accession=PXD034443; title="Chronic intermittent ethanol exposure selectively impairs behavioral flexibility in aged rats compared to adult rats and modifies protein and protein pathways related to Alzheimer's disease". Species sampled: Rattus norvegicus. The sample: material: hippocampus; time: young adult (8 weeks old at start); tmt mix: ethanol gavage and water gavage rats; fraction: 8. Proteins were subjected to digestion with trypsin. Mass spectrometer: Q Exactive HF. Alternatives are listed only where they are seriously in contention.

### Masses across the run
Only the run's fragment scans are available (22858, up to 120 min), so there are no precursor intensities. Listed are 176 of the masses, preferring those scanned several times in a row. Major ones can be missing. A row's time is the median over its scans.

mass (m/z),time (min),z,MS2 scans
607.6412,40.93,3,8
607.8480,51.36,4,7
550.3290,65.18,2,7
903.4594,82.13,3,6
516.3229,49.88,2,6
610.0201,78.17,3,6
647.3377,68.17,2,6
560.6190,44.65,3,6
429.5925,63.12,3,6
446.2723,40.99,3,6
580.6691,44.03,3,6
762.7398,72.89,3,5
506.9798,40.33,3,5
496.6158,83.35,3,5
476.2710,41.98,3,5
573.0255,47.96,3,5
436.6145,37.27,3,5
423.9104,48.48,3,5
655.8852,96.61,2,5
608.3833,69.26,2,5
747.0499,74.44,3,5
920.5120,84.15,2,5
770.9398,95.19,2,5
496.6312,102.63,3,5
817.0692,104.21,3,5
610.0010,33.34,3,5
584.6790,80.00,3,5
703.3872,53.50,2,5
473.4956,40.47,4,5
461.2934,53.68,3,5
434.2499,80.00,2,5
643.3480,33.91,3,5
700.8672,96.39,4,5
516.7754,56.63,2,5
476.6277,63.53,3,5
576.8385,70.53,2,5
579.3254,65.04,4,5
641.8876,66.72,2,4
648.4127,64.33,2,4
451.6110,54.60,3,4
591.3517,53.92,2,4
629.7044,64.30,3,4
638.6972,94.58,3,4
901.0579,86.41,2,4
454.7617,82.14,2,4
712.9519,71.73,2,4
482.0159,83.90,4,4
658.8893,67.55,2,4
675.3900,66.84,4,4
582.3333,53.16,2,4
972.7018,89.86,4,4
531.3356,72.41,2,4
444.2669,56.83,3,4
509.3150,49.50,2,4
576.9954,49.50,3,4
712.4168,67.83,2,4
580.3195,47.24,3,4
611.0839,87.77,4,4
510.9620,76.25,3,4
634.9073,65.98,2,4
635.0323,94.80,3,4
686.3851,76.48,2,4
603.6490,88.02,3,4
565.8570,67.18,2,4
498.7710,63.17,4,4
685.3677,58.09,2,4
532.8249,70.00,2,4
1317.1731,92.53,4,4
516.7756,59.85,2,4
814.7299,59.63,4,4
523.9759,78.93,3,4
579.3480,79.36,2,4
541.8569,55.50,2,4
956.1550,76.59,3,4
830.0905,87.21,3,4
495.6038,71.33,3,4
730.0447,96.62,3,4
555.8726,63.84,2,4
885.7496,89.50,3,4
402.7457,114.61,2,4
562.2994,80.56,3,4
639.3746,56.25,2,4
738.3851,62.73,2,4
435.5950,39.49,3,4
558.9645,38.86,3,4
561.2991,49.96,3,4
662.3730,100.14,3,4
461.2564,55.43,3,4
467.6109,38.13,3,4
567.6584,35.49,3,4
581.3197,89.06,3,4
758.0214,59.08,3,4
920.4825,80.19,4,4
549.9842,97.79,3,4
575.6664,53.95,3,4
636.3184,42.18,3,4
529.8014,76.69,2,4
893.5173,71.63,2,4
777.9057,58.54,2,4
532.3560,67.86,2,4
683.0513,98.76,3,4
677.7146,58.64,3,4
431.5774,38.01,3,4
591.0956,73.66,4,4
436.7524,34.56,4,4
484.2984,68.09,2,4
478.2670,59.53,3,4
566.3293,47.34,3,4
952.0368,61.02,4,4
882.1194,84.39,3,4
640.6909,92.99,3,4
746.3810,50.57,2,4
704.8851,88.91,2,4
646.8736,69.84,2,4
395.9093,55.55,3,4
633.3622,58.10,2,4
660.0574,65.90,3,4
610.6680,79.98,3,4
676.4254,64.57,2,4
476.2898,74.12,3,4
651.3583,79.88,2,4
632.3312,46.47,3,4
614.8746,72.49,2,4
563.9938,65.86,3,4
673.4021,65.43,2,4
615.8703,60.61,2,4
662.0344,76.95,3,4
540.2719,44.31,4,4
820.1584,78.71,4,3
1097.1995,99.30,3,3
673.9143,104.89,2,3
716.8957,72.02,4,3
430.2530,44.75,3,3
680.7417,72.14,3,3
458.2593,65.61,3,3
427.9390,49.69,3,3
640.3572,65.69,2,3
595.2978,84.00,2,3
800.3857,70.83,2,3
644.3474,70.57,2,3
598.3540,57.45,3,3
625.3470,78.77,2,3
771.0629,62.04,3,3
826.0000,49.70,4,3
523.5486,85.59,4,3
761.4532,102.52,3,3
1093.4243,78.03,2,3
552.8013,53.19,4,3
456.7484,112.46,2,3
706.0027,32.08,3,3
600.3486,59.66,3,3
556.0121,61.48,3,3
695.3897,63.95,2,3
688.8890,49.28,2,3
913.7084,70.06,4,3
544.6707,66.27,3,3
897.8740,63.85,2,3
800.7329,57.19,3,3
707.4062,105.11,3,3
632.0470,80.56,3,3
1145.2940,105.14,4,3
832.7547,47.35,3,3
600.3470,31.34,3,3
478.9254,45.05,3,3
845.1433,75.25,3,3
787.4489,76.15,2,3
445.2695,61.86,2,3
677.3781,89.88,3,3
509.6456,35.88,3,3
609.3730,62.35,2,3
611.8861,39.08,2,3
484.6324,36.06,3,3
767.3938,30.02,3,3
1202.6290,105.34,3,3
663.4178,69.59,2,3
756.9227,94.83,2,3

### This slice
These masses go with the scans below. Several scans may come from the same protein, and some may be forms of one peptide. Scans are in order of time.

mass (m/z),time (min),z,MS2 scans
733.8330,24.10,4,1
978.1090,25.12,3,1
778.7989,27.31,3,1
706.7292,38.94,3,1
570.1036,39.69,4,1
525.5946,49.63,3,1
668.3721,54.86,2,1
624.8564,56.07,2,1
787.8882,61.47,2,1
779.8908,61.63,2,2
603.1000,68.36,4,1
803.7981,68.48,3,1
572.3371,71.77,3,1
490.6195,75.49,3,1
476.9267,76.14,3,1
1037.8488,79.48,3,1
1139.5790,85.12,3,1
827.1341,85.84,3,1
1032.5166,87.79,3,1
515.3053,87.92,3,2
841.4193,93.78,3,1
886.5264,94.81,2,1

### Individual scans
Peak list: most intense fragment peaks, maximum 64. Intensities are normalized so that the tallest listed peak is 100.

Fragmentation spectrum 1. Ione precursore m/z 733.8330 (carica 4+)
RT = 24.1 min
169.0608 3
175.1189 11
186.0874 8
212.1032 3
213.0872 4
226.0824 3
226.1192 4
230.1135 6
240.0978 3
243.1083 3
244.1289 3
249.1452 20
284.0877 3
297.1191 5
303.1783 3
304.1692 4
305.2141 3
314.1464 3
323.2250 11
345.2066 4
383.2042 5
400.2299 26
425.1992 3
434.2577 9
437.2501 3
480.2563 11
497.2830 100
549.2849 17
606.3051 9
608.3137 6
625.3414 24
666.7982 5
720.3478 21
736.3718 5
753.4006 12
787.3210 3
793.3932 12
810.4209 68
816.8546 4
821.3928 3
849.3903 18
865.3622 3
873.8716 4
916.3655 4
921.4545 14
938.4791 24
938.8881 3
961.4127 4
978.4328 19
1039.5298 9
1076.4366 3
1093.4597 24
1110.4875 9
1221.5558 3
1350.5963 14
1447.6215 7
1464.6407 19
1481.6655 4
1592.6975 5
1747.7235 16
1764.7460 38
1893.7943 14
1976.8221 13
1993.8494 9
Fragment annotation: {"y1 +R": 175.1189, "y2 +Q": 303.1783, "y3 +P": 400.2299, "y4 +P": 497.2830, "y4 2+": 249.1452, "y5 +Q": 625.3414, "y6 +Q": 753.4006, "y7 +G": 810.4209, "y8 +Q": 938.4791, "y9 +T": 1039.5298, "b8": 1221.5558, "b9 +E": 1350.5963, "b10 +N": 1464.6407, "b11 +Q": 1592.6975, "b13 +GD": 1764.7460, "b14 +E": 1893.7943, "y3-NH3": 383.2042, "y4-NH3": 480.2563, "y5-NH3": 608.3137, "y6-NH3": 736.3718, "y7-NH3": 793.3932, "y8-NH3": 921.4545, "b3-H2O": 284.0877, "b9-H2O 2+": 666.7982, "b10-NH3": 1447.6215, "b12-NH3 2+": 816.8546, "b13-NH3": 1747.7235, "b13-H2O 2+": 873.8716, "b14-NH3 2+": 938.8881, "b15-H2O": 1976.8221, "int QG": 186.0874, "int TQ-H2O": 212.1032, "int QP": 226.1192, "int TQ": 230.1135, "int NQ": 243.1083, "int QGQ": 314.1464, "intact tag": 305.2141}
Best candidate: EDGNEEDK[TMTpro]ENQGDETQGQQPPQR, 0.99
Protein: Y-box-binding protein 1 (Ybx1, P62961)

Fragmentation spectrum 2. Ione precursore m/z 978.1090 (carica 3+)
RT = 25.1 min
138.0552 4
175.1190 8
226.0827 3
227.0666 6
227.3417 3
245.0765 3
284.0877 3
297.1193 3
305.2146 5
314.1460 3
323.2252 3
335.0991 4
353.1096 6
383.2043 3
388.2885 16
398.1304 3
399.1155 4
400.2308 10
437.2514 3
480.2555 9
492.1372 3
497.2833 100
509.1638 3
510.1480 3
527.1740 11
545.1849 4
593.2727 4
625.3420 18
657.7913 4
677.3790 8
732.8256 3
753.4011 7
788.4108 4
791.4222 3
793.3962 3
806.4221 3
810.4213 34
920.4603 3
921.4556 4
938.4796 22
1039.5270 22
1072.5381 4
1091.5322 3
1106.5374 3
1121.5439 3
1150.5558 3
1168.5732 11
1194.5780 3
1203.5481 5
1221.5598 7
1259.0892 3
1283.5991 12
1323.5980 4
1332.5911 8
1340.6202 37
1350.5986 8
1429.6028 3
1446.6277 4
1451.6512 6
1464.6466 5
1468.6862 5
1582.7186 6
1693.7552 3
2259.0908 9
Same neutral mass as scan 1, at another charge. Shared peaks include scan 1's y1, y3, y4, y5, y6, y7, y8 and y9.
Fragment annotation: {"y1 +R": 175.1190, "y3 +PQ": 400.2308, "y4 +P": 497.2833, "y5 +Q": 625.3420, "y6 +Q": 753.4011, "y7 +G": 810.4213, "y8 +Q": 938.4796, "y9 +T": 1039.5270, "y10 +E": 1168.5732, "y11 +D": 1283.5991, "y12 +G": 1340.6202, "y13 +Q": 1468.6862, "y14 +N": 1582.7186, "y16 2+ +K[TMTpro]E": 1072.5381, "y17 +D": 2259.0908, "y18 2+ +E": 1194.5780, "y19 2+ +E": 1259.0892, "b2 +ED": 245.0765, "b5 +GNE": 545.1849, "b8 +EDK[TMTpro]": 1221.5598, "b9 +E": 1350.5986, "b10 +N": 1464.6466, "b10 2+": 732.8256, "y3-NH3": 383.2043, "y4-NH3": 480.2555, "y7-NH3": 793.3962, "y8-NH3": 921.4556, "y10-H2O": 1150.5558, "y12-NH3": 1323.5980, "y13-NH3": 1451.6512, "y15-H2O": 1693.7552, "y17-NH3 2+": 1121.5439, "b2-H2O": 227.0666, "b3-H2O": 284.0877, "b4-H2O": 398.1304, "b4-NH3": 399.1155, "b5-H2O": 527.1740, "b8-H2O": 1203.5481, "b9-H2O": 1332.5911, "b10-H2O": 1446.6277, "int QGQ": 314.1460, "int EDK[TMTpro]": 677.3790, "int DK[TMTpro]EN": 791.4222, "int EEDK[TMTpro]": 806.4221, "intact tag": 305.2146}
Best candidate: EDGNEEDK[TMTpro]ENQGDETQGQQPPQR, 0.99
Protein: Y-box-binding protein 1 (Ybx1, P62961)

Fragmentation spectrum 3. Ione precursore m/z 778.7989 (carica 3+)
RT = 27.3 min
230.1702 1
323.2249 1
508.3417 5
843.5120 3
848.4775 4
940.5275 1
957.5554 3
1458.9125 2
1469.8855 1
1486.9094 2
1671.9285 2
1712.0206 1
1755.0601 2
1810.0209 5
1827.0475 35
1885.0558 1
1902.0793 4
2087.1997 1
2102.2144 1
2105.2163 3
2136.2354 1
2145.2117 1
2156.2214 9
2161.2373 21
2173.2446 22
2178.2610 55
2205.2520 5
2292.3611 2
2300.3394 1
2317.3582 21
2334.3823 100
Fragment annotation: {"y2 +GK[TMTpro]": 508.3417, "y5 +PQD": 848.4775, "b4": 843.5120, "b5 +N": 957.5554, "b7 +PK[TMTpro]": 1486.9094, "b9 +PQ": 1712.0206, "b10 +D": 1827.0475, "b5-NH3": 940.5275, "b7-NH3": 1469.8855, "b10-NH3": 1810.0209, "a7": 1458.9125, "precursor": 2334.3823}
Best candidate: [TMTpro]-RRPENPK[TMTpro]PQDGK[TMTpro], 0.90
Protein: Y-box-binding protein 1 (Ybx1, P62961)

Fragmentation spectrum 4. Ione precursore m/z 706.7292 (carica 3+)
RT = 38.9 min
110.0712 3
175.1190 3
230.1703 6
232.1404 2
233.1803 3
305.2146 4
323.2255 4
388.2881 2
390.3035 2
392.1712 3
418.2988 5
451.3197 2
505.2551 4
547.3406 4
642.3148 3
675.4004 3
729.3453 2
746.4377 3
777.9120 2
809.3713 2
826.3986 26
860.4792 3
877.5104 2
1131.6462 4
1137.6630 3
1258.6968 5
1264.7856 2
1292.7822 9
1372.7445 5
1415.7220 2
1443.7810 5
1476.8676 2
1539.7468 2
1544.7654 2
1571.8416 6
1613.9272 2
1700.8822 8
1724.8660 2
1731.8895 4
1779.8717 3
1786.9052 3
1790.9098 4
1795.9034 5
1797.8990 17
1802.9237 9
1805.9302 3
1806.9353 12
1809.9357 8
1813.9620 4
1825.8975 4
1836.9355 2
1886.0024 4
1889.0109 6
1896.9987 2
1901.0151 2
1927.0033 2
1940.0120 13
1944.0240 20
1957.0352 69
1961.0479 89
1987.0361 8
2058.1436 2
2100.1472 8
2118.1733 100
Fragment annotation: {"y1 +R": 175.1190, "y2 +G": 232.1404, "y3 +C[Carbamidomethyl]": 392.1712, "y4 +L": 505.2551, "y5 +H": 642.3148, "y6 +S": 729.3453, "y7 +P": 826.3986, "y8 +K[TMTpro]": 1258.6968, "y9 +N": 1372.7445, "y10 +A": 1443.7810, "y11 +Q": 1571.8416, "y12 +E": 1700.8822, "b1 +[TMTpro]-L": 418.2988, "b2 +E": 547.3406, "b3 +Q": 675.4004, "b4 +A": 746.4377, "b5 +N": 860.4792, "b6 +K[TMTpro]": 1292.7822, "b8 +PS": 1476.8676, "b9 +H": 1613.9272, "y7-NH3": 809.3713, "y11-NH3 2+": 777.9120, "a1": 390.3035, "a6": 1264.7856, "precursor": 2118.1733, "Imm-H": 110.0712, "intact tag": 305.2146}
Best candidate: [TMTpro]-LEQANK[TMTpro]PSHLC[Carbamidomethyl]GR, 0.99
Protein: E3 ubiquitin-protein ligase (Ubr2, D5MTH0)

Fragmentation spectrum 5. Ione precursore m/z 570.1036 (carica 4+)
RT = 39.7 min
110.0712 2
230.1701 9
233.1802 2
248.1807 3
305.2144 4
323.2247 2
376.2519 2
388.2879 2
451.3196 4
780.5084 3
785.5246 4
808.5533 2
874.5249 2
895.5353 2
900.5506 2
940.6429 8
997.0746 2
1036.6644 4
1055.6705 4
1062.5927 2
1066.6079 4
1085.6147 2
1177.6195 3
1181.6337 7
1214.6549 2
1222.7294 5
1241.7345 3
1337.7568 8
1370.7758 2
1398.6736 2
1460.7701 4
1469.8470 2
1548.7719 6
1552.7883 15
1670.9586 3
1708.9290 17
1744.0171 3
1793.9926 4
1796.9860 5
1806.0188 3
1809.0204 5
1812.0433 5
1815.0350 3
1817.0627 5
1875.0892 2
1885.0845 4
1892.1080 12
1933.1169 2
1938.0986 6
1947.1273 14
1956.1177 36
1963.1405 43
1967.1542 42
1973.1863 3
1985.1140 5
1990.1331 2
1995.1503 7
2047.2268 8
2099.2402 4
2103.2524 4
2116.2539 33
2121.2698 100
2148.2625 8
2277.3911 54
Fragment annotation: {"y1 +K[TMTpro]": 451.3196, "y3 +GK[TMTpro]": 940.6429, "y4 +D": 1055.6705, "y6 +AD": 1241.7345, "y7 +E": 1370.7758, "y8 +V": 1469.8470, "b1 +[TMTpro]-A": 376.2519, "b2 +K[TMTpro]": 808.5533, "b4 +VE": 1036.6644, "b6 +AD": 1222.7294, "b7 +D": 1337.7568, "precursor": 2277.3911, "intact tag": 305.2144}
Best candidate: [TMTpro]-AK[TMTpro]VEADDGK[TMTpro]K[TMTpro], 0.90
Protein: CD2-associated protein (Cd2ap, F1LRS8)

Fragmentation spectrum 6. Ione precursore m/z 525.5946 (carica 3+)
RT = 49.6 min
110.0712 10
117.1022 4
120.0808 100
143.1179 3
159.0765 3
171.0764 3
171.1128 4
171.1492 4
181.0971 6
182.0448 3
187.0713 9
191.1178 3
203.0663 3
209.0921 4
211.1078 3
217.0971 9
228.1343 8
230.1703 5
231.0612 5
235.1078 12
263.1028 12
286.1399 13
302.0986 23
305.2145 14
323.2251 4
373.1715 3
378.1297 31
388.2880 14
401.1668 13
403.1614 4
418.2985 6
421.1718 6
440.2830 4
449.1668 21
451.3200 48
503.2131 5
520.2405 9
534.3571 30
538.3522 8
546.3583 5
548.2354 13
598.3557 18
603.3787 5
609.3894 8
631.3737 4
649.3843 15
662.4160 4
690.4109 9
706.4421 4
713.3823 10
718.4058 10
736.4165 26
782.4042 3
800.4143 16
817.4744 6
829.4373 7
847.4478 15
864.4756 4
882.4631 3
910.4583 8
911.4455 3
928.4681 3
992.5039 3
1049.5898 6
Fragment annotation: {"y1 +K[TMTpro]": 451.3200, "y2 +M[Oxidation]": 598.3557, "y3 +D": 713.3823, "y4 +S": 800.4143, "y5 +Q": 928.4681, "b2 +FD": 263.1028, "b3 +D": 378.1297, "b4 +A": 449.1668, "b5 +V": 548.2354, "y2-CH4SO": 534.3571, "y3-CH4SO": 649.3843, "y4-CH4SO": 736.4165, "y4-H2O": 782.4042, "y5-CH4SO": 864.4756, "y5-H2O": 910.4583, "y5-NH3": 911.4455, "a2": 235.1078, "a4": 421.1718, "a5": 520.2405, "int AV-CO": 143.1179, "int DA-CO": 159.0765, "int AV": 171.1128, "int DA": 187.0713, "int SD": 203.0663, "int VQ": 228.1343, "int DD": 231.0612, "int DAV": 286.1399, "int DDA": 302.0986, "int DDAV": 401.1668, "Imm-F": 120.0808, "intact tag": 305.2145}
Best candidate: FDDAVVQSDM[Oxidation]K[TMTpro], 0.99
Protein: Heat shock cognate 71 kDa protein (Hspa8, P63018)

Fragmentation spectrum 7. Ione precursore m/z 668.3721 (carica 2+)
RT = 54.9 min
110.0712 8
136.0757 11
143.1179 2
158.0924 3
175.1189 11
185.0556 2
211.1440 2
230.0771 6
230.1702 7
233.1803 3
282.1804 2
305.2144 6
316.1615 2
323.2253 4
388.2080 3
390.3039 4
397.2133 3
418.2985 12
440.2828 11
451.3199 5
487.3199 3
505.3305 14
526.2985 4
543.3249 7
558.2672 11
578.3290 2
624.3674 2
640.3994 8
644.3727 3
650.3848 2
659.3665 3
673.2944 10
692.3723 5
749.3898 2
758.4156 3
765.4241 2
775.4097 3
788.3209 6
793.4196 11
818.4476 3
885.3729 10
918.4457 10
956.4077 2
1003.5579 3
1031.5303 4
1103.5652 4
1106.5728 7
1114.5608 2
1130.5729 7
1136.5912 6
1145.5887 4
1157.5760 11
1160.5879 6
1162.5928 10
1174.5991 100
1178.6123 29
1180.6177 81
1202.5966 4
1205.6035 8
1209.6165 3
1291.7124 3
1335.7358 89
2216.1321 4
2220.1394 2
Fragment annotation: {"y1 +R": 175.1189, "y5": 543.3249, "y6 +T": 644.3727, "y7 +N": 758.4156, "y8 +C[Carbamidomethyl]": 918.4457, "b1 +[TMTpro]-L": 418.2985, "b2 +C[Carbamidomethyl]": 578.3290, "b3 +N": 692.3723, "b4 +T": 793.4196, "b6 +PL": 1003.5579, "y1-NH3": 158.0924, "y3-NH3": 316.1615, "y5-NH3": 526.2985, "b4-H2O": 775.4097, "a1": 390.3039, "a4": 765.4241, "precursor-H2O 2+": 659.3665, "precursor": 1335.7358, "intact tag": 305.2144}
Best candidate: [TMTpro]-LC[Carbamidomethyl]NTPLASR, 0.90
Protein: Zinc finger protein-like 1 (Zfpl1, A6HZD4)

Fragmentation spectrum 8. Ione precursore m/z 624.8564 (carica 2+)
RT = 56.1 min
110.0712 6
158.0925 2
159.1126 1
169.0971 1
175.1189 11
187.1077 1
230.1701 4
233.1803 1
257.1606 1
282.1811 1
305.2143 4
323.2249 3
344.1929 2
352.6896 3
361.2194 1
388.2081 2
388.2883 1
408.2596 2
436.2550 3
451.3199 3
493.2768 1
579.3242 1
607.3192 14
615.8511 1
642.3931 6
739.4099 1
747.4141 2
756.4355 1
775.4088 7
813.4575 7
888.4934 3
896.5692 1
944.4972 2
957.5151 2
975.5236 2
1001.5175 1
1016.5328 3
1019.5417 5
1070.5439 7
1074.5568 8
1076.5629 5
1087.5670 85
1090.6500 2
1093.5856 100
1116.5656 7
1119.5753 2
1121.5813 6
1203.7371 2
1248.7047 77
Fragment annotation: {"y1 +R": 175.1189, "y3 +SV": 361.2194, "y6 +PAL": 642.3931, "y7 +N": 756.4355, "y8 +G": 813.4575, "b1 +[TMTpro]-M": 436.2550, "b2 +G": 493.2768, "b3 +N": 607.3192, "b5 +PA": 775.4088, "b6 +L": 888.4934, "b7 +S": 975.5236, "y1-NH3": 158.0925, "y2-NH3": 257.1606, "y3-NH3": 344.1929, "y7-NH3": 739.4099, "b7-H2O": 957.5151, "a1": 408.2596, "a3": 579.3242, "a5": 747.4141, "precursor-H2O 2+": 615.8511, "precursor": 1248.7047, "intact tag": 305.2143}
Best candidate: [TMTpro]-MGNPALSVR, 0.99
Protein: Trafficking protein particle complex subunit 9 (Trappc9, E9PU02)

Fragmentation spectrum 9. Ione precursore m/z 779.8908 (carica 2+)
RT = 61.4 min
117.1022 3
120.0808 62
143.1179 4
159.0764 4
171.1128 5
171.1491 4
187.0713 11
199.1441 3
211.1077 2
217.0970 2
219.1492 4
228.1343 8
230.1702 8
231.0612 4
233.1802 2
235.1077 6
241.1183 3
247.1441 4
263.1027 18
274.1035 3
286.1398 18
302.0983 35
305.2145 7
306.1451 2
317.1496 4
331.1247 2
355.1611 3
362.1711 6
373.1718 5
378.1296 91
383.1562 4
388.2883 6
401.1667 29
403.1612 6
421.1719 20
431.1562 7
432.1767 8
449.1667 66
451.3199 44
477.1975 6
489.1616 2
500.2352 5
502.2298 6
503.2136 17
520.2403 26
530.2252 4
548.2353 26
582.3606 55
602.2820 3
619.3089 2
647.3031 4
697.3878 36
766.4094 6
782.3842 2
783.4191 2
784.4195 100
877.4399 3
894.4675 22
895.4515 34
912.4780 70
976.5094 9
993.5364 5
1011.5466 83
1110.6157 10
Against scan 6, this peptide measures about 15.99 Da lighter. Recurring here: scan 6's b2, b3, b4, b5 and y1. Shifted by that mass: scan 6's y2 to 582.3606, y3 to 697.3878, y4 to 784.4195, y5 to 912.4780.
Fragment annotation: {"y1 +K[TMTpro]": 451.3199, "y2 +M": 582.3606, "y3 +D": 697.3878, "y4 +S": 784.4195, "y5 +Q": 912.4780, "y6 +V": 1011.5466, "y7 +V": 1110.6157, "b2 +FD": 263.1027, "b3 +D": 378.1296, "b4 +A": 449.1667, "b5 +V": 548.2353, "b6 +V": 647.3031, "y4-H2O": 766.4094, "y5-H2O": 894.4675, "y5-NH3": 895.4515, "y6-H2O": 993.5364, "b4-H2O": 431.1562, "b5-H2O": 530.2252, "a2": 235.1077, "a4": 421.1719, "a5": 520.2403, "a6": 619.3089, "int AV-CO": 143.1179, "int DA-CO": 159.0764, "int AV": 171.1128, "int VV-CO": 171.1491, "int DA": 187.0713, "int VV": 199.1441, "int VQ": 228.1343, "int DD": 231.0612, "int DAV": 286.1398, "int DDA": 302.0983, "int QSD": 331.1247, "int DDAV": 401.1667, "Imm-F": 120.0808, "intact tag": 305.2145}
Best candidate: FDDAVVQSDMK[TMTpro], 0.99
Protein: Heat shock cognate 71 kDa protein (Hspa8, P63018)

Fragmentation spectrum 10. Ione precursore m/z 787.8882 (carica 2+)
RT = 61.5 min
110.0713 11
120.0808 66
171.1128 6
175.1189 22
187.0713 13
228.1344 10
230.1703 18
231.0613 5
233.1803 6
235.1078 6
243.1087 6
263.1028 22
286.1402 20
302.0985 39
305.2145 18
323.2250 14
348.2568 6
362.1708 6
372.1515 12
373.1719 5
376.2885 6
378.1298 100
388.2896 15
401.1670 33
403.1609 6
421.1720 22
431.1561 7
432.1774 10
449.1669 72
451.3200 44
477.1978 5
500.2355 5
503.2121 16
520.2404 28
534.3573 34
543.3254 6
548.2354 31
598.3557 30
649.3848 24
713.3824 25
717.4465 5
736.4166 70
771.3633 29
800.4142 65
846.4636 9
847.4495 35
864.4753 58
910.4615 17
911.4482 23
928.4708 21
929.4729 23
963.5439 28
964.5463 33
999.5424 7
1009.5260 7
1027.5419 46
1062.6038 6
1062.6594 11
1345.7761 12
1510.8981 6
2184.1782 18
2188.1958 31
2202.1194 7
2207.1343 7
The same neutral mass as scan 6, at another charge, but 12 min later. Shared peaks include that scan's b3, b4, b5, y1, y2, y3, y4 and y5.
Fragment annotation: {"y1 +K[TMTpro]": 451.3200, "y2 +M[Oxidation]": 598.3557, "y3 +D": 713.3824, "y4 +S": 800.4142, "y5 +Q": 928.4708, "y6 +V": 1027.5419, "b2 +FD": 263.1028, "b3 +D": 378.1298, "b4 +A": 449.1669, "b5 +V": 548.2354, "y2-CH4SO": 534.3573, "y3-CH4SO": 649.3848, "y4-CH4SO": 736.4166, "y5-CH4SO": 864.4753, "y5-H2O": 910.4615, "y5-NH3": 911.4482, "y6-CH4SO": 963.5439, "y6-H2O": 1009.5260, "b4-H2O": 431.1561, "a2": 235.1078, "a4": 421.1720, "a5": 520.2404, "int AV": 171.1128, "int DA": 187.0713, "int VQ": 228.1344, "int DD": 231.0613, "int DAV": 286.1402, "int DDA": 302.0985, "int DDAV": 401.1670, "Imm-F": 120.0808, "intact tag": 305.2145, "y5 M+1": 929.4729, "y6-CH4SO M+1": 964.5463}
Best candidate: FDDAVVQSDM[Oxidation]K[TMTpro], 0.99
Protein: Heat shock cognate 71 kDa protein (Hspa8, P63018)

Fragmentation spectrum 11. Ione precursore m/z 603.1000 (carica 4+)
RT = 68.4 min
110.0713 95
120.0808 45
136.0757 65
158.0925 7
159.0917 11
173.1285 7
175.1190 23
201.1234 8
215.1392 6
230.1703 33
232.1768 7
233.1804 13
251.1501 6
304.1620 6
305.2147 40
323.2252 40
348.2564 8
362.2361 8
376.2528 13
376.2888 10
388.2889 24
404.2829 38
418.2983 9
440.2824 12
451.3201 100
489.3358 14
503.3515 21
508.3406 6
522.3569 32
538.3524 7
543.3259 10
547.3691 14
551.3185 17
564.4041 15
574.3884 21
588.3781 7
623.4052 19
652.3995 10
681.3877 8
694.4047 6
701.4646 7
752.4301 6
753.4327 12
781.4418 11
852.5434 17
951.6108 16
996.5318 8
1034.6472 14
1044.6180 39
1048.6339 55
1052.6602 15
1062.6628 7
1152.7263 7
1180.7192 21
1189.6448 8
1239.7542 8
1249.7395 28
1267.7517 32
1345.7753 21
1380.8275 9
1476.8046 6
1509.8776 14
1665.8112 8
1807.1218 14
Fragment annotation: {"y1 +K[TMTpro]": 451.3201, "y2 +A": 522.3569, "y3 +T": 623.4052, "b2 +[TMTpro]-K[TMTpro]D": 852.5434, "b3 +V": 951.6108, "b4 +T": 1052.6602, "b5 +Q": 1180.7192, "b6 +S": 1267.7517, "b7 +L": 1380.8275, "b8 +E": 1509.8776, "b4-H2O": 1034.6472, "b6-H2O": 1249.7395, "a5": 1152.7263, "a6": 1239.7542, "Imm-Y": 136.0757, "intact tag": 305.2147}
Best candidate: [TMTpro]-K[TMTpro]DVTQSLENYTAK[TMTpro], 0.99
Protein: Trafficking protein particle complex subunit 9 (Trappc9, E9PU02)
Apparently also in the isolation window: [TMTpro]-ALYEQSLHIK[TMTpro] [z=3] - b2 489.3358, y2 564.4041, b3 652.3995, y3 701.4646, b4 781.4418, b6 996.5318

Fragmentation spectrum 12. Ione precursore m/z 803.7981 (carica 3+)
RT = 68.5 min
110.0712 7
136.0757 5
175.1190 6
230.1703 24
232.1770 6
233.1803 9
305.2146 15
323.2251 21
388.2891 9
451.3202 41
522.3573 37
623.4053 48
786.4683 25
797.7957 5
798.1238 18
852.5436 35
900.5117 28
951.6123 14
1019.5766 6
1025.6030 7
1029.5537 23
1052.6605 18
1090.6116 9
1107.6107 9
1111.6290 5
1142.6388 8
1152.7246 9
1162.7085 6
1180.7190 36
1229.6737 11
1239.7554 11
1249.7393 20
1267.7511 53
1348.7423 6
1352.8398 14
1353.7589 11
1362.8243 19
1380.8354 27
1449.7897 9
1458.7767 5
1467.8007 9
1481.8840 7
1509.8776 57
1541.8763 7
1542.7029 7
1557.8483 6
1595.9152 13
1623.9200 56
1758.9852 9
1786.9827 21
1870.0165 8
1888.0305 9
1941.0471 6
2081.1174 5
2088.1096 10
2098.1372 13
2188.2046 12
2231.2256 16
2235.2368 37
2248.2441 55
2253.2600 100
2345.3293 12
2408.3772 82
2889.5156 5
The same neutral mass as scan 11, at another charge and at about the same time. The peaks in common include scan 11's b4, b5, b6, b7, b8, y1, y2 and y3.
Fragment annotation: {"y1 +K[TMTpro]": 451.3202, "y2 +A": 522.3573, "y3 +T": 623.4053, "y4 +Y": 786.4683, "y5 +N": 900.5117, "y6 +E": 1029.5537, "y7 +L": 1142.6388, "y8 +S": 1229.6737, "y10 +TQ": 1458.7767, "y11 +V": 1557.8483, "b2 +[TMTpro]-K[TMTpro]D": 852.5436, "b3 +V": 951.6123, "b4 +T": 1052.6605, "b5 +Q": 1180.7190, "b6 +S": 1267.7511, "b7 +L": 1380.8354, "b8 +E": 1509.8776, "b9 +N": 1623.9200, "b10 +Y": 1786.9827, "b11 +T": 1888.0305, "b5-H2O": 1162.7085, "b6-H2O": 1249.7393, "b7-H2O": 1362.8243, "b11-H2O": 1870.0165, "b12-H2O": 1941.0471, "a5": 1152.7246, "a6": 1239.7554, "a7": 1352.8398, "a8": 1481.8840, "a9": 1595.9152, "a10": 1758.9852, "precursor-H2O 3+": 797.7957, "precursor-NH3 3+": 798.1238, "Imm-Y": 136.0757, "intact tag": 305.2146}
Best candidate: [TMTpro]-K[TMTpro]DVTQSLENYTAK[TMTpro], 0.99
Protein: Trafficking protein particle complex subunit 9 (Trappc9, E9PU02)

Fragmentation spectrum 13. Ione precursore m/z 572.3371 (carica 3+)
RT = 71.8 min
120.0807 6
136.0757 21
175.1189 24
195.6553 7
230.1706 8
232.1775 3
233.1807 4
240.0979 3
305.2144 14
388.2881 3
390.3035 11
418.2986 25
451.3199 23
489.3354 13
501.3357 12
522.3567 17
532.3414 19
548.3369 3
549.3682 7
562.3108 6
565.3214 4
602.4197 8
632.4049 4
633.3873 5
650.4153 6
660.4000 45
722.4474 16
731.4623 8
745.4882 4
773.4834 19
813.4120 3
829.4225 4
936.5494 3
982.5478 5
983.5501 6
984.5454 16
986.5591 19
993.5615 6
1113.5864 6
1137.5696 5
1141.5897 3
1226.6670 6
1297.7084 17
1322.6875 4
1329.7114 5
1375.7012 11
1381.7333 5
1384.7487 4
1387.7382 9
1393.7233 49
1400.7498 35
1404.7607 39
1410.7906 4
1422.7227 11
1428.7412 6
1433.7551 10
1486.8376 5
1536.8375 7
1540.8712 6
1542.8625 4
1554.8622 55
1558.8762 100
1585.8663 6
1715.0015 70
Fragment annotation: {"y1 +R": 175.1189, "y3 +K[TMTpro]D": 722.4474, "y5 +FD": 984.5454, "y6 +E": 1113.5864, "y7 +L": 1226.6670, "y8 +A": 1297.7084, "b1 +[TMTpro]-I": 418.2986, "b2 +A": 489.3354, "b3 +L": 602.4197, "b4 +E": 731.4623, "b6 +FD": 993.5615, "a1": 390.3035, "precursor": 1715.0015, "Imm-F": 120.0807, "intact tag": 305.2144}
Best candidate: [TMTpro]-IALEFDK[TMTpro]DR, 0.95
Protein: Serine beta-lactamase-like protein LACTB, mitochondrial (Lactb, D3ZFJ6)
Apparently also in the isolation window: [TMTpro]-INQLYEQAK[TMTpro] [z=3] - y1 451.3199, y2 522.3567, b2 532.3414, y3 650.4153, b3 660.4000, b4 773.4834, b5 936.5494

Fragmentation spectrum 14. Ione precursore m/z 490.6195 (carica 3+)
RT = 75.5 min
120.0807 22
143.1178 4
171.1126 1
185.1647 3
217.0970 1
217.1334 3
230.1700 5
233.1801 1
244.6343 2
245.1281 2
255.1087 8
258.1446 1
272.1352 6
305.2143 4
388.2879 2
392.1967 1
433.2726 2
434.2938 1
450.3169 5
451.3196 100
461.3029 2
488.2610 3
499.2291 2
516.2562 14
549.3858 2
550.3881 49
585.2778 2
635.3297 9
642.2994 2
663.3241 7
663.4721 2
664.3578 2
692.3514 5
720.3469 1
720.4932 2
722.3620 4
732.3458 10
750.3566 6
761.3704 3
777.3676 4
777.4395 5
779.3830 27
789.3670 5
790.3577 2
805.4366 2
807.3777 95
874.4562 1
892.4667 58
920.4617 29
Fragment annotation: {"y1 +K[TMTpro]": 451.3196, "y2 +V": 550.3881, "y3 +L": 663.4721, "y4 +G": 720.4932, "b2 +DR": 272.1352, "b4 +PF": 516.2562, "b5 +F": 663.3241, "b6 +S": 750.3566, "b7 +G": 807.3777, "b8 +L": 920.4617, "y1-NH3": 434.2938, "b2-NH3": 255.1087, "b4-NH3": 499.2291, "b6-H2O": 732.3458, "b7-H2O": 789.3670, "b7-NH3": 790.3577, "a4": 488.2610, "a5": 635.3297, "a6": 722.3620, "a7": 779.3830, "a8": 892.4667, "int GL-CO": 143.1178, "int GL": 171.1126, "int PF-CO": 217.1334, "int PF": 245.1281, "int SGL": 258.1446, "int PFF": 392.1967, "Imm-F": 120.0807, "intact tag": 305.2143}
Best candidate: DRPFFSGLVK[TMTpro], 0.99
Protein: Nucleoside diphosphate kinase A (Nme1, Q05982)

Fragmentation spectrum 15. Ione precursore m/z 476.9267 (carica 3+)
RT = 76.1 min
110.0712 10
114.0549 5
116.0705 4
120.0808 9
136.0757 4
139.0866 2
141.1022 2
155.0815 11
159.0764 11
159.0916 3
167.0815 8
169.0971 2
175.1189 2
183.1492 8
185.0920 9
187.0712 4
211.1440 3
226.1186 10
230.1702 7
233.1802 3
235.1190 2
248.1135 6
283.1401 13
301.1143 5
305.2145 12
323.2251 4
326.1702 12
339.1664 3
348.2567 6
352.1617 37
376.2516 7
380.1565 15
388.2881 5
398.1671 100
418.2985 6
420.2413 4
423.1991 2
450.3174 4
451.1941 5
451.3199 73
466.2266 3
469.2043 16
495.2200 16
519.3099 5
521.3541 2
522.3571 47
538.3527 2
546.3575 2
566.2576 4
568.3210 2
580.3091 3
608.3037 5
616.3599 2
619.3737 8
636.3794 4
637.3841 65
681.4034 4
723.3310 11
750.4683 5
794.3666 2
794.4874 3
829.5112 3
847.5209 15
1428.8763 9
Fragment annotation: {"y1 +K[TMTpro]": 451.3199, "y2 +A": 522.3571, "y3 +D": 637.3841, "y4 +L": 750.4683, "y5 +P": 847.5209, "b1 +[Acetyl]-A": 114.0549, "b2 +A": 185.0920, "b4 +PG": 339.1664, "y3-H2O": 619.3737, "y5-H2O": 829.5112, "b2-H2O": 167.0815, "int APG": 226.1186, "int PGAG": 283.1401, "int GAGD": 301.1143, "int DPL": 326.1702, "int PGAGD": 398.1671, "int PGAGDP": 495.2200, "intact tag": 305.2145}
Best candidate: [Acetyl]-AAPGAGDPLDAK[TMTpro], 0.99
Protein: Cytochrome c oxidase assembly factor 3 (Coa3, A6HJA1)

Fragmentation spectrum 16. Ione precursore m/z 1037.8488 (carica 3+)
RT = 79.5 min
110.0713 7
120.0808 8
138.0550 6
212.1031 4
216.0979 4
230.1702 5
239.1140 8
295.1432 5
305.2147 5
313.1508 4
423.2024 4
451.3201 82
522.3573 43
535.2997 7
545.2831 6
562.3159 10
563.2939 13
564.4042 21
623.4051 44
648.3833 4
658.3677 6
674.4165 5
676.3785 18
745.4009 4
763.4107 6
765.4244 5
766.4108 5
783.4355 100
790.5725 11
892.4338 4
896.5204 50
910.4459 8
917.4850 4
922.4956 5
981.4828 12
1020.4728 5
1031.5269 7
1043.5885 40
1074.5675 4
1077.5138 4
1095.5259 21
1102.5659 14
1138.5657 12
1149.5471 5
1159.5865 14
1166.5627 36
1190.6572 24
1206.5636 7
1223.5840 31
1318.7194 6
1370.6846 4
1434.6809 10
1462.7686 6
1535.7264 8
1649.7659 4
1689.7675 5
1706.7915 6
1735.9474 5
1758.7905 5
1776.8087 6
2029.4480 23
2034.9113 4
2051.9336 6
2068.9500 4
Fragment annotation: {"y1 +K[TMTpro]": 451.3201, "y2 +A": 522.3573, "y3 +T": 623.4051, "y4 +C[Carbamidomethyl]": 783.4355, "y5 +I": 896.5204, "y6 +F": 1043.5885, "y7 +F": 1190.6572, "y8 +Q": 1318.7194, "y10 +GS": 1462.7686, "b2 +HT": 239.1140, "b6": 563.2939, "b7 +L": 676.3785, "b8 +S": 763.4107, "b9 +M[Oxidation]": 910.4459, "b10 +A": 981.4828, "b11 +N": 1095.5259, "b12 +A": 1166.5627, "b13 +G": 1223.5840, "b15 +PN": 1434.6809, "b16 +T": 1535.7264, "b17 +N": 1649.7659, "b18 +G": 1706.7915, "b21 +SQF": 2068.9500, "y4-H2O": 765.4244, "y4-NH3": 766.4108, "b6-H2O": 545.2831, "b7-H2O": 658.3677, "b8-H2O": 745.4009, "b9-H2O": 892.4338, "b10-CH4SO": 917.4850, "b11-CH4SO": 1031.5269, "b11-H2O": 1077.5138, "b12-CH4SO": 1102.5659, "b13-CH4SO": 1159.5865, "b13-NH3": 1206.5636, "b15-CH4SO": 1370.6846, "b18-NH3": 1689.7675, "b19-NH3": 1776.8087, "b21-NH3": 2051.9336, "a6": 535.2997, "a7": 648.3833, "a12": 1138.5657, "int PN": 212.1031, "int NT": 216.0979, "int FF": 295.1432, "int PNT": 313.1508, "int QFF": 423.2024, "Imm-H": 110.0713, "Imm-F": 120.0808, "intact tag": 305.2147}
Best candidate: HTGPGILSM[Oxidation]ANAGPNTNGSQFFIC[Carbamidomethyl]TAK[TMTpro], 0.99
Protein: Peptidyl-prolyl cis-trans isomerase A (Ppia, P10111)

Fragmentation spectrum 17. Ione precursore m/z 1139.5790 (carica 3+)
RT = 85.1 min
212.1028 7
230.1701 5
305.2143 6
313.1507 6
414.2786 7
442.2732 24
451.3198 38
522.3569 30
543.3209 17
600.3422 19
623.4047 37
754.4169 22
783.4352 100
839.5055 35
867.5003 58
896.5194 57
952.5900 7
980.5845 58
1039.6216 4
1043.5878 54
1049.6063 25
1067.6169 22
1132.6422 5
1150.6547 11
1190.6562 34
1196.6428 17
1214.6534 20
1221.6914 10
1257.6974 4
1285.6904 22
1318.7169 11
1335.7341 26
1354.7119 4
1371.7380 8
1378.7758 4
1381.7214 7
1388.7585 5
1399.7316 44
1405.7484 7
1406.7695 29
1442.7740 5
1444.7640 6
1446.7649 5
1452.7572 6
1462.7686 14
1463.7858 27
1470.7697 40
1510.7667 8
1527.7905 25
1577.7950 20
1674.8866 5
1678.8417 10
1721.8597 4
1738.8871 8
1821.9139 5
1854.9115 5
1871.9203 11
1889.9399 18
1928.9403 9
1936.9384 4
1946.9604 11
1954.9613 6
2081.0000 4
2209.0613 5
Relative to scan 16, this peptide measures about 305.19 Da heavier. The peaks in common include that scan's y2, y3, y4, y5, y6, y7, y8 and y10. Shifted by that mass: scan 16's b17 to 1954.9613.
Fragment annotation: {"y1 +K[TMTpro]": 451.3198, "y2 +A": 522.3569, "y3 +T": 623.4047, "y4 +C[Carbamidomethyl]": 783.4352, "y5 +I": 896.5194, "y6 +F": 1043.5878, "y7 +F": 1190.6562, "y8 +Q": 1318.7169, "y9 +S": 1405.7484, "y10 +G": 1462.7686, "y11 +N[Deamidated]": 1577.7950, "y12 +T": 1678.8417, "y14 +PN": 1889.9399, "y15 +G": 1946.9604, "b1 +[TMTpro]-H": 442.2732, "b2 +T": 543.3209, "b3 +G": 600.3422, "b5 +PG": 754.4169, "b6 +I": 867.5003, "b7 +L": 980.5845, "b8 +S": 1067.6169, "b9 +M[Oxidation]": 1214.6534, "b10 +A": 1285.6904, "b11 +N": 1399.7316, "b12 +A": 1470.7697, "b13 +G": 1527.7905, "b15 +PN": 1738.8871, "b17 +TN[Deamidated]": 1954.9613, "y10-H2O": 1444.7640, "y14-H2O": 1871.9203, "y15-H2O": 1928.9403, "b8-H2O": 1049.6063, "b9-CH4SO": 1150.6547, "b9-H2O": 1196.6428, "b10-CH4SO": 1221.6914, "b11-CH4SO": 1335.7341, "b11-H2O": 1381.7214, "b12-CH4SO": 1406.7695, "b12-H2O": 1452.7572, "b13-CH4SO": 1463.7858, "b13-NH3": 1510.7667, "b15-CH4SO": 1674.8866, "b15-NH3": 1721.8597, "b16-H2O": 1821.9139, "b17-H2O": 1936.9384, "b19-H2O": 2081.0000, "b20-H2O": 2209.0613, "a1": 414.2786, "a6": 839.5055, "a7": 952.5900, "a8": 1039.6216, "a10": 1257.6974, "a11": 1371.7380, "a12": 1442.7740, "int PN": 212.1028, "int PNT": 313.1507, "intact tag": 305.2143}
Best candidate: [TMTpro]-HTGPGILSM[Oxidation]ANAGPNTN[Deamidated]GSQFFIC[Carbamidomethyl]TAK[TMTpro], 0.99
Protein: Peptidyl-prolyl cis-trans isomerase A (Ppia, P10111)

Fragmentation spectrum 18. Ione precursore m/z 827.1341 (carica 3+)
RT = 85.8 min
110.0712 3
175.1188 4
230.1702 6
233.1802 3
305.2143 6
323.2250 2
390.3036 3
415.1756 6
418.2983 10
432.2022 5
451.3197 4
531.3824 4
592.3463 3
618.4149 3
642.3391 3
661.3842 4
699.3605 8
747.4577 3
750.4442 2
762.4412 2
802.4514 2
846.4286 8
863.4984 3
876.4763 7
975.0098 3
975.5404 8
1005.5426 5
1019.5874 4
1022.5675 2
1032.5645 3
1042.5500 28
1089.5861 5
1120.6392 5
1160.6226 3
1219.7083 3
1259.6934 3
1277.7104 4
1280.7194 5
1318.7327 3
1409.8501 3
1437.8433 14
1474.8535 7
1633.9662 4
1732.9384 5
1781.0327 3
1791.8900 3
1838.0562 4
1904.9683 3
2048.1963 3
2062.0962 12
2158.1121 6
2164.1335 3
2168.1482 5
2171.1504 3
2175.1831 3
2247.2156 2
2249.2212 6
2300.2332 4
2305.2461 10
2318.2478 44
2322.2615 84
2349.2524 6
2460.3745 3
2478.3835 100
Fragment annotation: {"y1 +R": 175.1188, "y3 +PC[Carbamidomethyl]": 432.2022, "y5 +PL": 642.3391, "y6 +G": 699.3605, "y7 +F": 846.4286, "y9 +PV": 1042.5500, "y10 +K[TMTpro]": 1474.8535, "y11 2+ +E": 802.4514, "y12 +E": 1732.9384, "y14 2+ +SE": 975.0098, "y15 +L": 2062.0962, "b1 +[TMTpro]-I": 418.2983, "b2 +L": 531.3824, "b3 +S": 618.4149, "b4 +E": 747.4577, "b6 +EE": 1005.5426, "b7 +K[TMTpro]": 1437.8433, "b9 +PV": 1633.9662, "b10 +F": 1781.0327, "b11 +G": 1838.0562, "b13 +PL": 2048.1963, "y3-NH3": 415.1756, "a1": 390.3036, "a7": 1409.8501, "intact tag": 305.2143}
Best candidate: [TMTpro]-ILSEEEK[TMTpro]PVFGPLPC[Carbamidomethyl]R, 0.99
Protein: E3 ubiquitin-protein ligase (Ubr2, D5MTH0)

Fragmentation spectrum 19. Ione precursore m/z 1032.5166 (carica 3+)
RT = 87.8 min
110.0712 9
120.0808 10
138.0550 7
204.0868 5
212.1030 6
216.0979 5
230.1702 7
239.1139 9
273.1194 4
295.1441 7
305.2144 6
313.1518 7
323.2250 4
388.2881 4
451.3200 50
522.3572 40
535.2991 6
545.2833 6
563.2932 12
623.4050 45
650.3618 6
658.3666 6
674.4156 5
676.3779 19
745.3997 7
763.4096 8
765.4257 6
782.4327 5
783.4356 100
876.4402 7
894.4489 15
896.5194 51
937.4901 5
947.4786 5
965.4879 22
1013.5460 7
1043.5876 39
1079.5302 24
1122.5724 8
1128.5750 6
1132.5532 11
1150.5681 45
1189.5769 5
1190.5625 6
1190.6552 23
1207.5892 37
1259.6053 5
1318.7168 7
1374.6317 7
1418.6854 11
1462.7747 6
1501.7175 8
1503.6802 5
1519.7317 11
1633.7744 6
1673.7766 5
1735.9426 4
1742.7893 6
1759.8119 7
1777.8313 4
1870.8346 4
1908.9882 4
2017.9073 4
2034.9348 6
Against scan 16, this peptide measures about 16.00 Da lighter. Shared peaks include that scan's y2, y3, y4, y5, y6, y7, y8 and y10. Shifted by that mass: that scan's b9 to 894.4489, b10 to 965.4879, b11 to 1079.5302, b12 to 1150.5681, b13 to 1207.5892.
Fragment annotation: {"y1 +K[TMTpro]": 451.3200, "y2 +A": 522.3572, "y3 +T": 623.4050, "y4 +C[Carbamidomethyl]": 783.4356, "y5 +I": 896.5194, "y6 +F": 1043.5876, "y7 +F": 1190.6552, "y8 +Q": 1318.7168, "y10 +GS": 1462.7747, "b2 +HT": 239.1139, "b6": 563.2932, "b7 +L": 676.3779, "b8 +S": 763.4096, "b9 +M": 894.4489, "b10 +A": 965.4879, "b11 +N": 1079.5302, "b12 +A": 1150.5681, "b13 +G": 1207.5892, "b15 +PN": 1418.6854, "b16 +T": 1519.7317, "b17 +N": 1633.7744, "b19 +GS": 1777.8313, "y4-H2O": 765.4257, "b6-H2O": 545.2833, "b7-H2O": 658.3666, "b8-H2O": 745.3997, "b9-H2O": 876.4402, "b10-H2O": 947.4786, "b12-H2O": 1132.5532, "b13-H2O": 1189.5769, "b13-NH3": 1190.5625, "b16-H2O": 1501.7175, "b18-NH3": 1673.7766, "b19-H2O": 1759.8119, "b21-H2O": 2034.9348, "a6": 535.2991, "a10": 937.4901, "a12": 1122.5724, "int PN": 212.1030, "int NT": 216.0979, "int TNG": 273.1194, "int FF": 295.1441, "int PNT": 313.1518, "Imm-H": 110.0712, "Imm-F": 120.0808, "intact tag": 305.2144}
Best candidate: HTGPGILSMANAGPNTNGSQFFIC[Carbamidomethyl]TAK[TMTpro], 0.99
Protein: Peptidyl-prolyl cis-trans isomerase A (Ppia, P10111)

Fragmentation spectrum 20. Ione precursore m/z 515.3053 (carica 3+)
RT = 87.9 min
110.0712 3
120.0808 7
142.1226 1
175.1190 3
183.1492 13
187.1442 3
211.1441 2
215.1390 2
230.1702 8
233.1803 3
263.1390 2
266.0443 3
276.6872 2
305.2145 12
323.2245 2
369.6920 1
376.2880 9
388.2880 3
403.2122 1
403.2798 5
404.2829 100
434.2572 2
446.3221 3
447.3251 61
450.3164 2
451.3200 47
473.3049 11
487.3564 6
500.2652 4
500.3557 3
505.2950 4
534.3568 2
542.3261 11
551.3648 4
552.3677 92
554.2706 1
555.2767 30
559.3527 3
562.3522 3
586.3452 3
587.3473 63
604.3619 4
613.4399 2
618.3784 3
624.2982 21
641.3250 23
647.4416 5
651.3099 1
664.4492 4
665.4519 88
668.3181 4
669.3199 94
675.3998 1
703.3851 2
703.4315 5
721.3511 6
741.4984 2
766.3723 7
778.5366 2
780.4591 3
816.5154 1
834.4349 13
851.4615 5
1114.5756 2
Fragment annotation: {"y1 +K[TMTpro]": 451.3200, "y2 +T": 552.3677, "y2 2+": 276.6872, "y3 +I": 665.4519, "y4 +I": 778.5366, "b1 +[TMTpro]-V": 404.2829, "b2 +C[Trioxidation]": 555.2767, "b3 +N": 669.3199, "b4 +P": 766.3723, "y2-H2O": 534.3568, "y3-H2O": 647.4416, "b3-H2O": 651.3099, "a1": 376.2880, "a3": 641.3250, "int PI-CO": 183.1492, "int IT-CO": 187.1442, "int PI": 211.1441, "int IT": 215.1390, "int C[Trioxidation]N": 266.0443, "intact tag": 305.2145}
Best candidate: [TMTpro]-VC[Trioxidation]NPIITK[TMTpro], 0.90
Protein: Heat shock cognate 71 kDa protein (Hspa8, P63018)

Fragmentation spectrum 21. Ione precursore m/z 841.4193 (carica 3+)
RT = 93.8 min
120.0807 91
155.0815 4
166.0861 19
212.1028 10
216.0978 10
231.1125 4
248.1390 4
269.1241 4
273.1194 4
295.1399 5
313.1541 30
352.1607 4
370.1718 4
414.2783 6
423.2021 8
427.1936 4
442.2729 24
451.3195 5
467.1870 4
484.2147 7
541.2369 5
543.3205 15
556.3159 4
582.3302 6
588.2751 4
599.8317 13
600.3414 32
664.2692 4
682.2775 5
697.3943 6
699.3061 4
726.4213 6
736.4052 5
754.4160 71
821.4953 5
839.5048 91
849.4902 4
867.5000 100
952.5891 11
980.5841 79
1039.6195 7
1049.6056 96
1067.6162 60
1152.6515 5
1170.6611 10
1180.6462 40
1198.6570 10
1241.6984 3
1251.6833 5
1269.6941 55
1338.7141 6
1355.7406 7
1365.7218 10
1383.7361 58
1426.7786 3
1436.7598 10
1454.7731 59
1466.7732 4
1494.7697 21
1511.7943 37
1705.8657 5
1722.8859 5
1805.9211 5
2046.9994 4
Compared with scan 17, this peptide measures about 894.48 Da lighter. The peaks in common include scan 17's b1, b2, b3, b5, b6, b7 and b8.
Fragment annotation: {"y1 +F": 166.0861, "y2 +F": 313.1541, "y6": 699.3061, "b1 +[TMTpro]-H": 442.2729, "b2 +T": 543.3205, "b3 +G": 600.3414, "b4 +P": 697.3943, "b5 +G": 754.4160, "b6 +I": 867.5000, "b7 +L": 980.5841, "b8 +S": 1067.6162, "b9 +M": 1198.6570, "b9 2+": 599.8317, "b10 +A": 1269.6941, "b11 +N": 1383.7361, "b12 +A": 1454.7731, "b13 +G": 1511.7943, "b15 +PN": 1722.8859, "y3-H2O": 423.2021, "y6-NH3": 682.2775, "b3-H2O": 582.3302, "b5-H2O": 736.4052, "b6-H2O": 849.4902, "b8-H2O": 1049.6056, "b9-H2O": 1180.6462, "b10-H2O": 1251.6833, "b11-H2O": 1365.7218, "b12-H2O": 1436.7598, "b13-NH3": 1494.7697, "b15-NH3": 1705.8657, "b16-H2O": 1805.9211, "a1": 414.2783, "a5": 726.4213, "a6": 839.5048, "a7": 952.5891, "a8": 1039.6195, "a9": 1170.6611, "a10": 1241.6984, "a11": 1355.7406, "a12": 1426.7786, "int GP": 155.0815, "int PN": 212.1028, "int NT": 216.0978, "int GPN": 269.1241, "int TNG": 273.1194, "int GPNT": 370.1718, "int PNTN": 427.1936, "int PNTNG": 484.2147, "Imm-F": 120.0807}
Best candidate: [TMTpro]-HTGPGILSMANAGPNTNGSQFF, 0.99
Protein: Peptidyl-prolyl cis-trans isomerase A (Ppia, P10111)

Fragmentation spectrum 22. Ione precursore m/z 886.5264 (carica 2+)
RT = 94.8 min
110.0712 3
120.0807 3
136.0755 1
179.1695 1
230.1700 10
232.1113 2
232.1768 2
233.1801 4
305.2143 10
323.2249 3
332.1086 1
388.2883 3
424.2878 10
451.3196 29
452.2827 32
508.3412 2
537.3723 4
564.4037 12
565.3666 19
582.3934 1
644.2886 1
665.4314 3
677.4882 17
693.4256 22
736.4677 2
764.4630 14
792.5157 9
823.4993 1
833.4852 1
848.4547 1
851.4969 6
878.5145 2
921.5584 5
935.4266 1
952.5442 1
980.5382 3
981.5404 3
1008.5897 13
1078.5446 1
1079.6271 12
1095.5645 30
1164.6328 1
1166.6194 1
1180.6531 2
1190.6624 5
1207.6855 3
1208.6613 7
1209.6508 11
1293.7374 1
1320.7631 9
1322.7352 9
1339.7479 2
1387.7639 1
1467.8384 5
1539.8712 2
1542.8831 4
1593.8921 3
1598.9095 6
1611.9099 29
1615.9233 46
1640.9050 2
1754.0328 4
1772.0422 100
Fragment annotation: {"y1 +K[TMTpro]": 451.3196, "y2 +L": 564.4037, "y3 +L": 677.4882, "y4 +D": 792.5157, "y5 +E": 921.5584, "y6 +S": 1008.5897, "y7 +A": 1079.6271, "y8 +Q": 1207.6855, "y9 +I": 1320.7631, "b1 +[TMTpro]-F": 452.2827, "b2 +I": 565.3666, "b3 +Q": 693.4256, "b4 +A": 764.4630, "b5 +S": 851.4969, "b6 +E": 980.5382, "b7 +D": 1095.5645, "y8-NH3": 1190.6624, "b5-H2O": 833.4852, "b7-NH3": 1078.5446, "a1": 424.2878, "a2": 537.3723, "a3": 665.4314, "a4": 736.4677, "a5": 823.4993, "a6": 952.5442, "precursor": 1772.0422, "int SED": 332.1086, "Imm-F": 120.0807, "intact tag": 305.2143, "b6 M+1": 981.5404}
Best candidate: [TMTpro]-FIQASEDLLK[TMTpro], 0.99
Protein: Nucleoside diphosphate kinase A (Nme1, Q05982)

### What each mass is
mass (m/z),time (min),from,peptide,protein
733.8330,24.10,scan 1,EDGNEEDK[TMTpro]ENQGDETQGQQPPQR,Ybx1
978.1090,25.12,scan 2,EDGNEEDK[TMTpro]ENQGDETQGQQPPQR,Ybx1
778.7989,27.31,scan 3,[TMTpro]-RRPENPK[TMTpro]PQDGK[TMTpro],Ybx1
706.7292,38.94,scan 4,[TMTpro]-LEQANK[TMTpro]PSHLC[Carbamidomethyl]GR,Ubr2
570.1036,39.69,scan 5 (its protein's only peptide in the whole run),[TMTpro]-AK[TMTpro]VEADDGK[TMTpro]K[TMTpro],Cd2ap (rests on one peptide)
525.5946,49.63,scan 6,FDDAVVQSDM[Oxidation]K[TMTpro],Hspa8
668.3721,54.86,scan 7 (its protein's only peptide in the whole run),[TMTpro]-LC[Carbamidomethyl]NTPLASR,Zfpl1 (rests on one peptide)
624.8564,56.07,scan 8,[TMTpro]-MGNPALSVR,Trappc9
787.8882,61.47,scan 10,FDDAVVQSDM[Oxidation]K[TMTpro],Hspa8
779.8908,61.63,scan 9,FDDAVVQSDMK[TMTpro],Hspa8
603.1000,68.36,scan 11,[TMTpro]-K[TMTpro]DVTQSLENYTAK[TMTpro],Trappc9
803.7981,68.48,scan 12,[TMTpro]-K[TMTpro]DVTQSLENYTAK[TMTpro],Trappc9
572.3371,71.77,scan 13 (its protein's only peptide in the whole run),[TMTpro]-IALEFDK[TMTpro]DR,Lactb (rests on one peptide)
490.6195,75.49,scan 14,DRPFFSGLVK[TMTpro],Nme1
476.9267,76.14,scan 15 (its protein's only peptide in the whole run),[Acetyl]-AAPGAGDPLDAK[TMTpro],Coa3 (rests on one peptide)
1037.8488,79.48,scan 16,HTGPGILSM[Oxidation]ANAGPNTNGSQFFIC[Carbamidomethyl]TAK[TMTpro],Ppia
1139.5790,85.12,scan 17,[TMTpro]-HTGPGILSM[Oxidation]ANAGPNTN[Deamidated]GSQFFIC[Carbamidomethyl]TAK[TMTpro],Ppia
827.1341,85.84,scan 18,[TMTpro]-ILSEEEK[TMTpro]PVFGPLPC[Carbamidomethyl]R,Ubr2
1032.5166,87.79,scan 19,HTGPGILSMANAGPNTNGSQFFIC[Carbamidomethyl]TAK[TMTpro],Ppia
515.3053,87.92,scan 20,[TMTpro]-VC[Trioxidation]NPIITK[TMTpro],Hspa8
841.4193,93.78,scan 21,[TMTpro]-HTGPGILSMANAGPNTNGSQFF,Ppia
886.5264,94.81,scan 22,[TMTpro]-FIQASEDLLK[TMTpro],Nme1

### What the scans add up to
- Scans 1, 2 and 3: 2 peptides of Y-box-binding protein 1 (Ybx1, P62961). These scans cover residues 255-277 and 288-299 of its 322 residues.
- Scans 4 and 18: 2 peptides of E3 ubiquitin-protein ligase (Ubr2, D5MTH0). These scans cover residues 89-101 and 1346-1361 of its 1755 residues.
- Scans 6, 9, 10 and 20: 2 peptides of Heat shock cognate 71 kDa protein (Hspa8, P63018). These scans cover residues 78-88 and 602-609 of its 646 residues.
- Scans 8, 11 and 12: 2 peptides of Trafficking protein particle complex subunit 9 (Trappc9, E9PU02). These scans cover residues 465-473 and 492-504 of its 1139 residues.
- Scans 14 and 22: 2 peptides of Nucleoside diphosphate kinase A (Nme1, Q05982). These scans cover residues 40-49 and 57-66 of its 152 residues.
- Scans 16, 17, 19 and 21: 2 peptides of Peptidyl-prolyl cis-trans isomerase A (Ppia, P10111). These scans cover residues 92-118 of its 164 residues.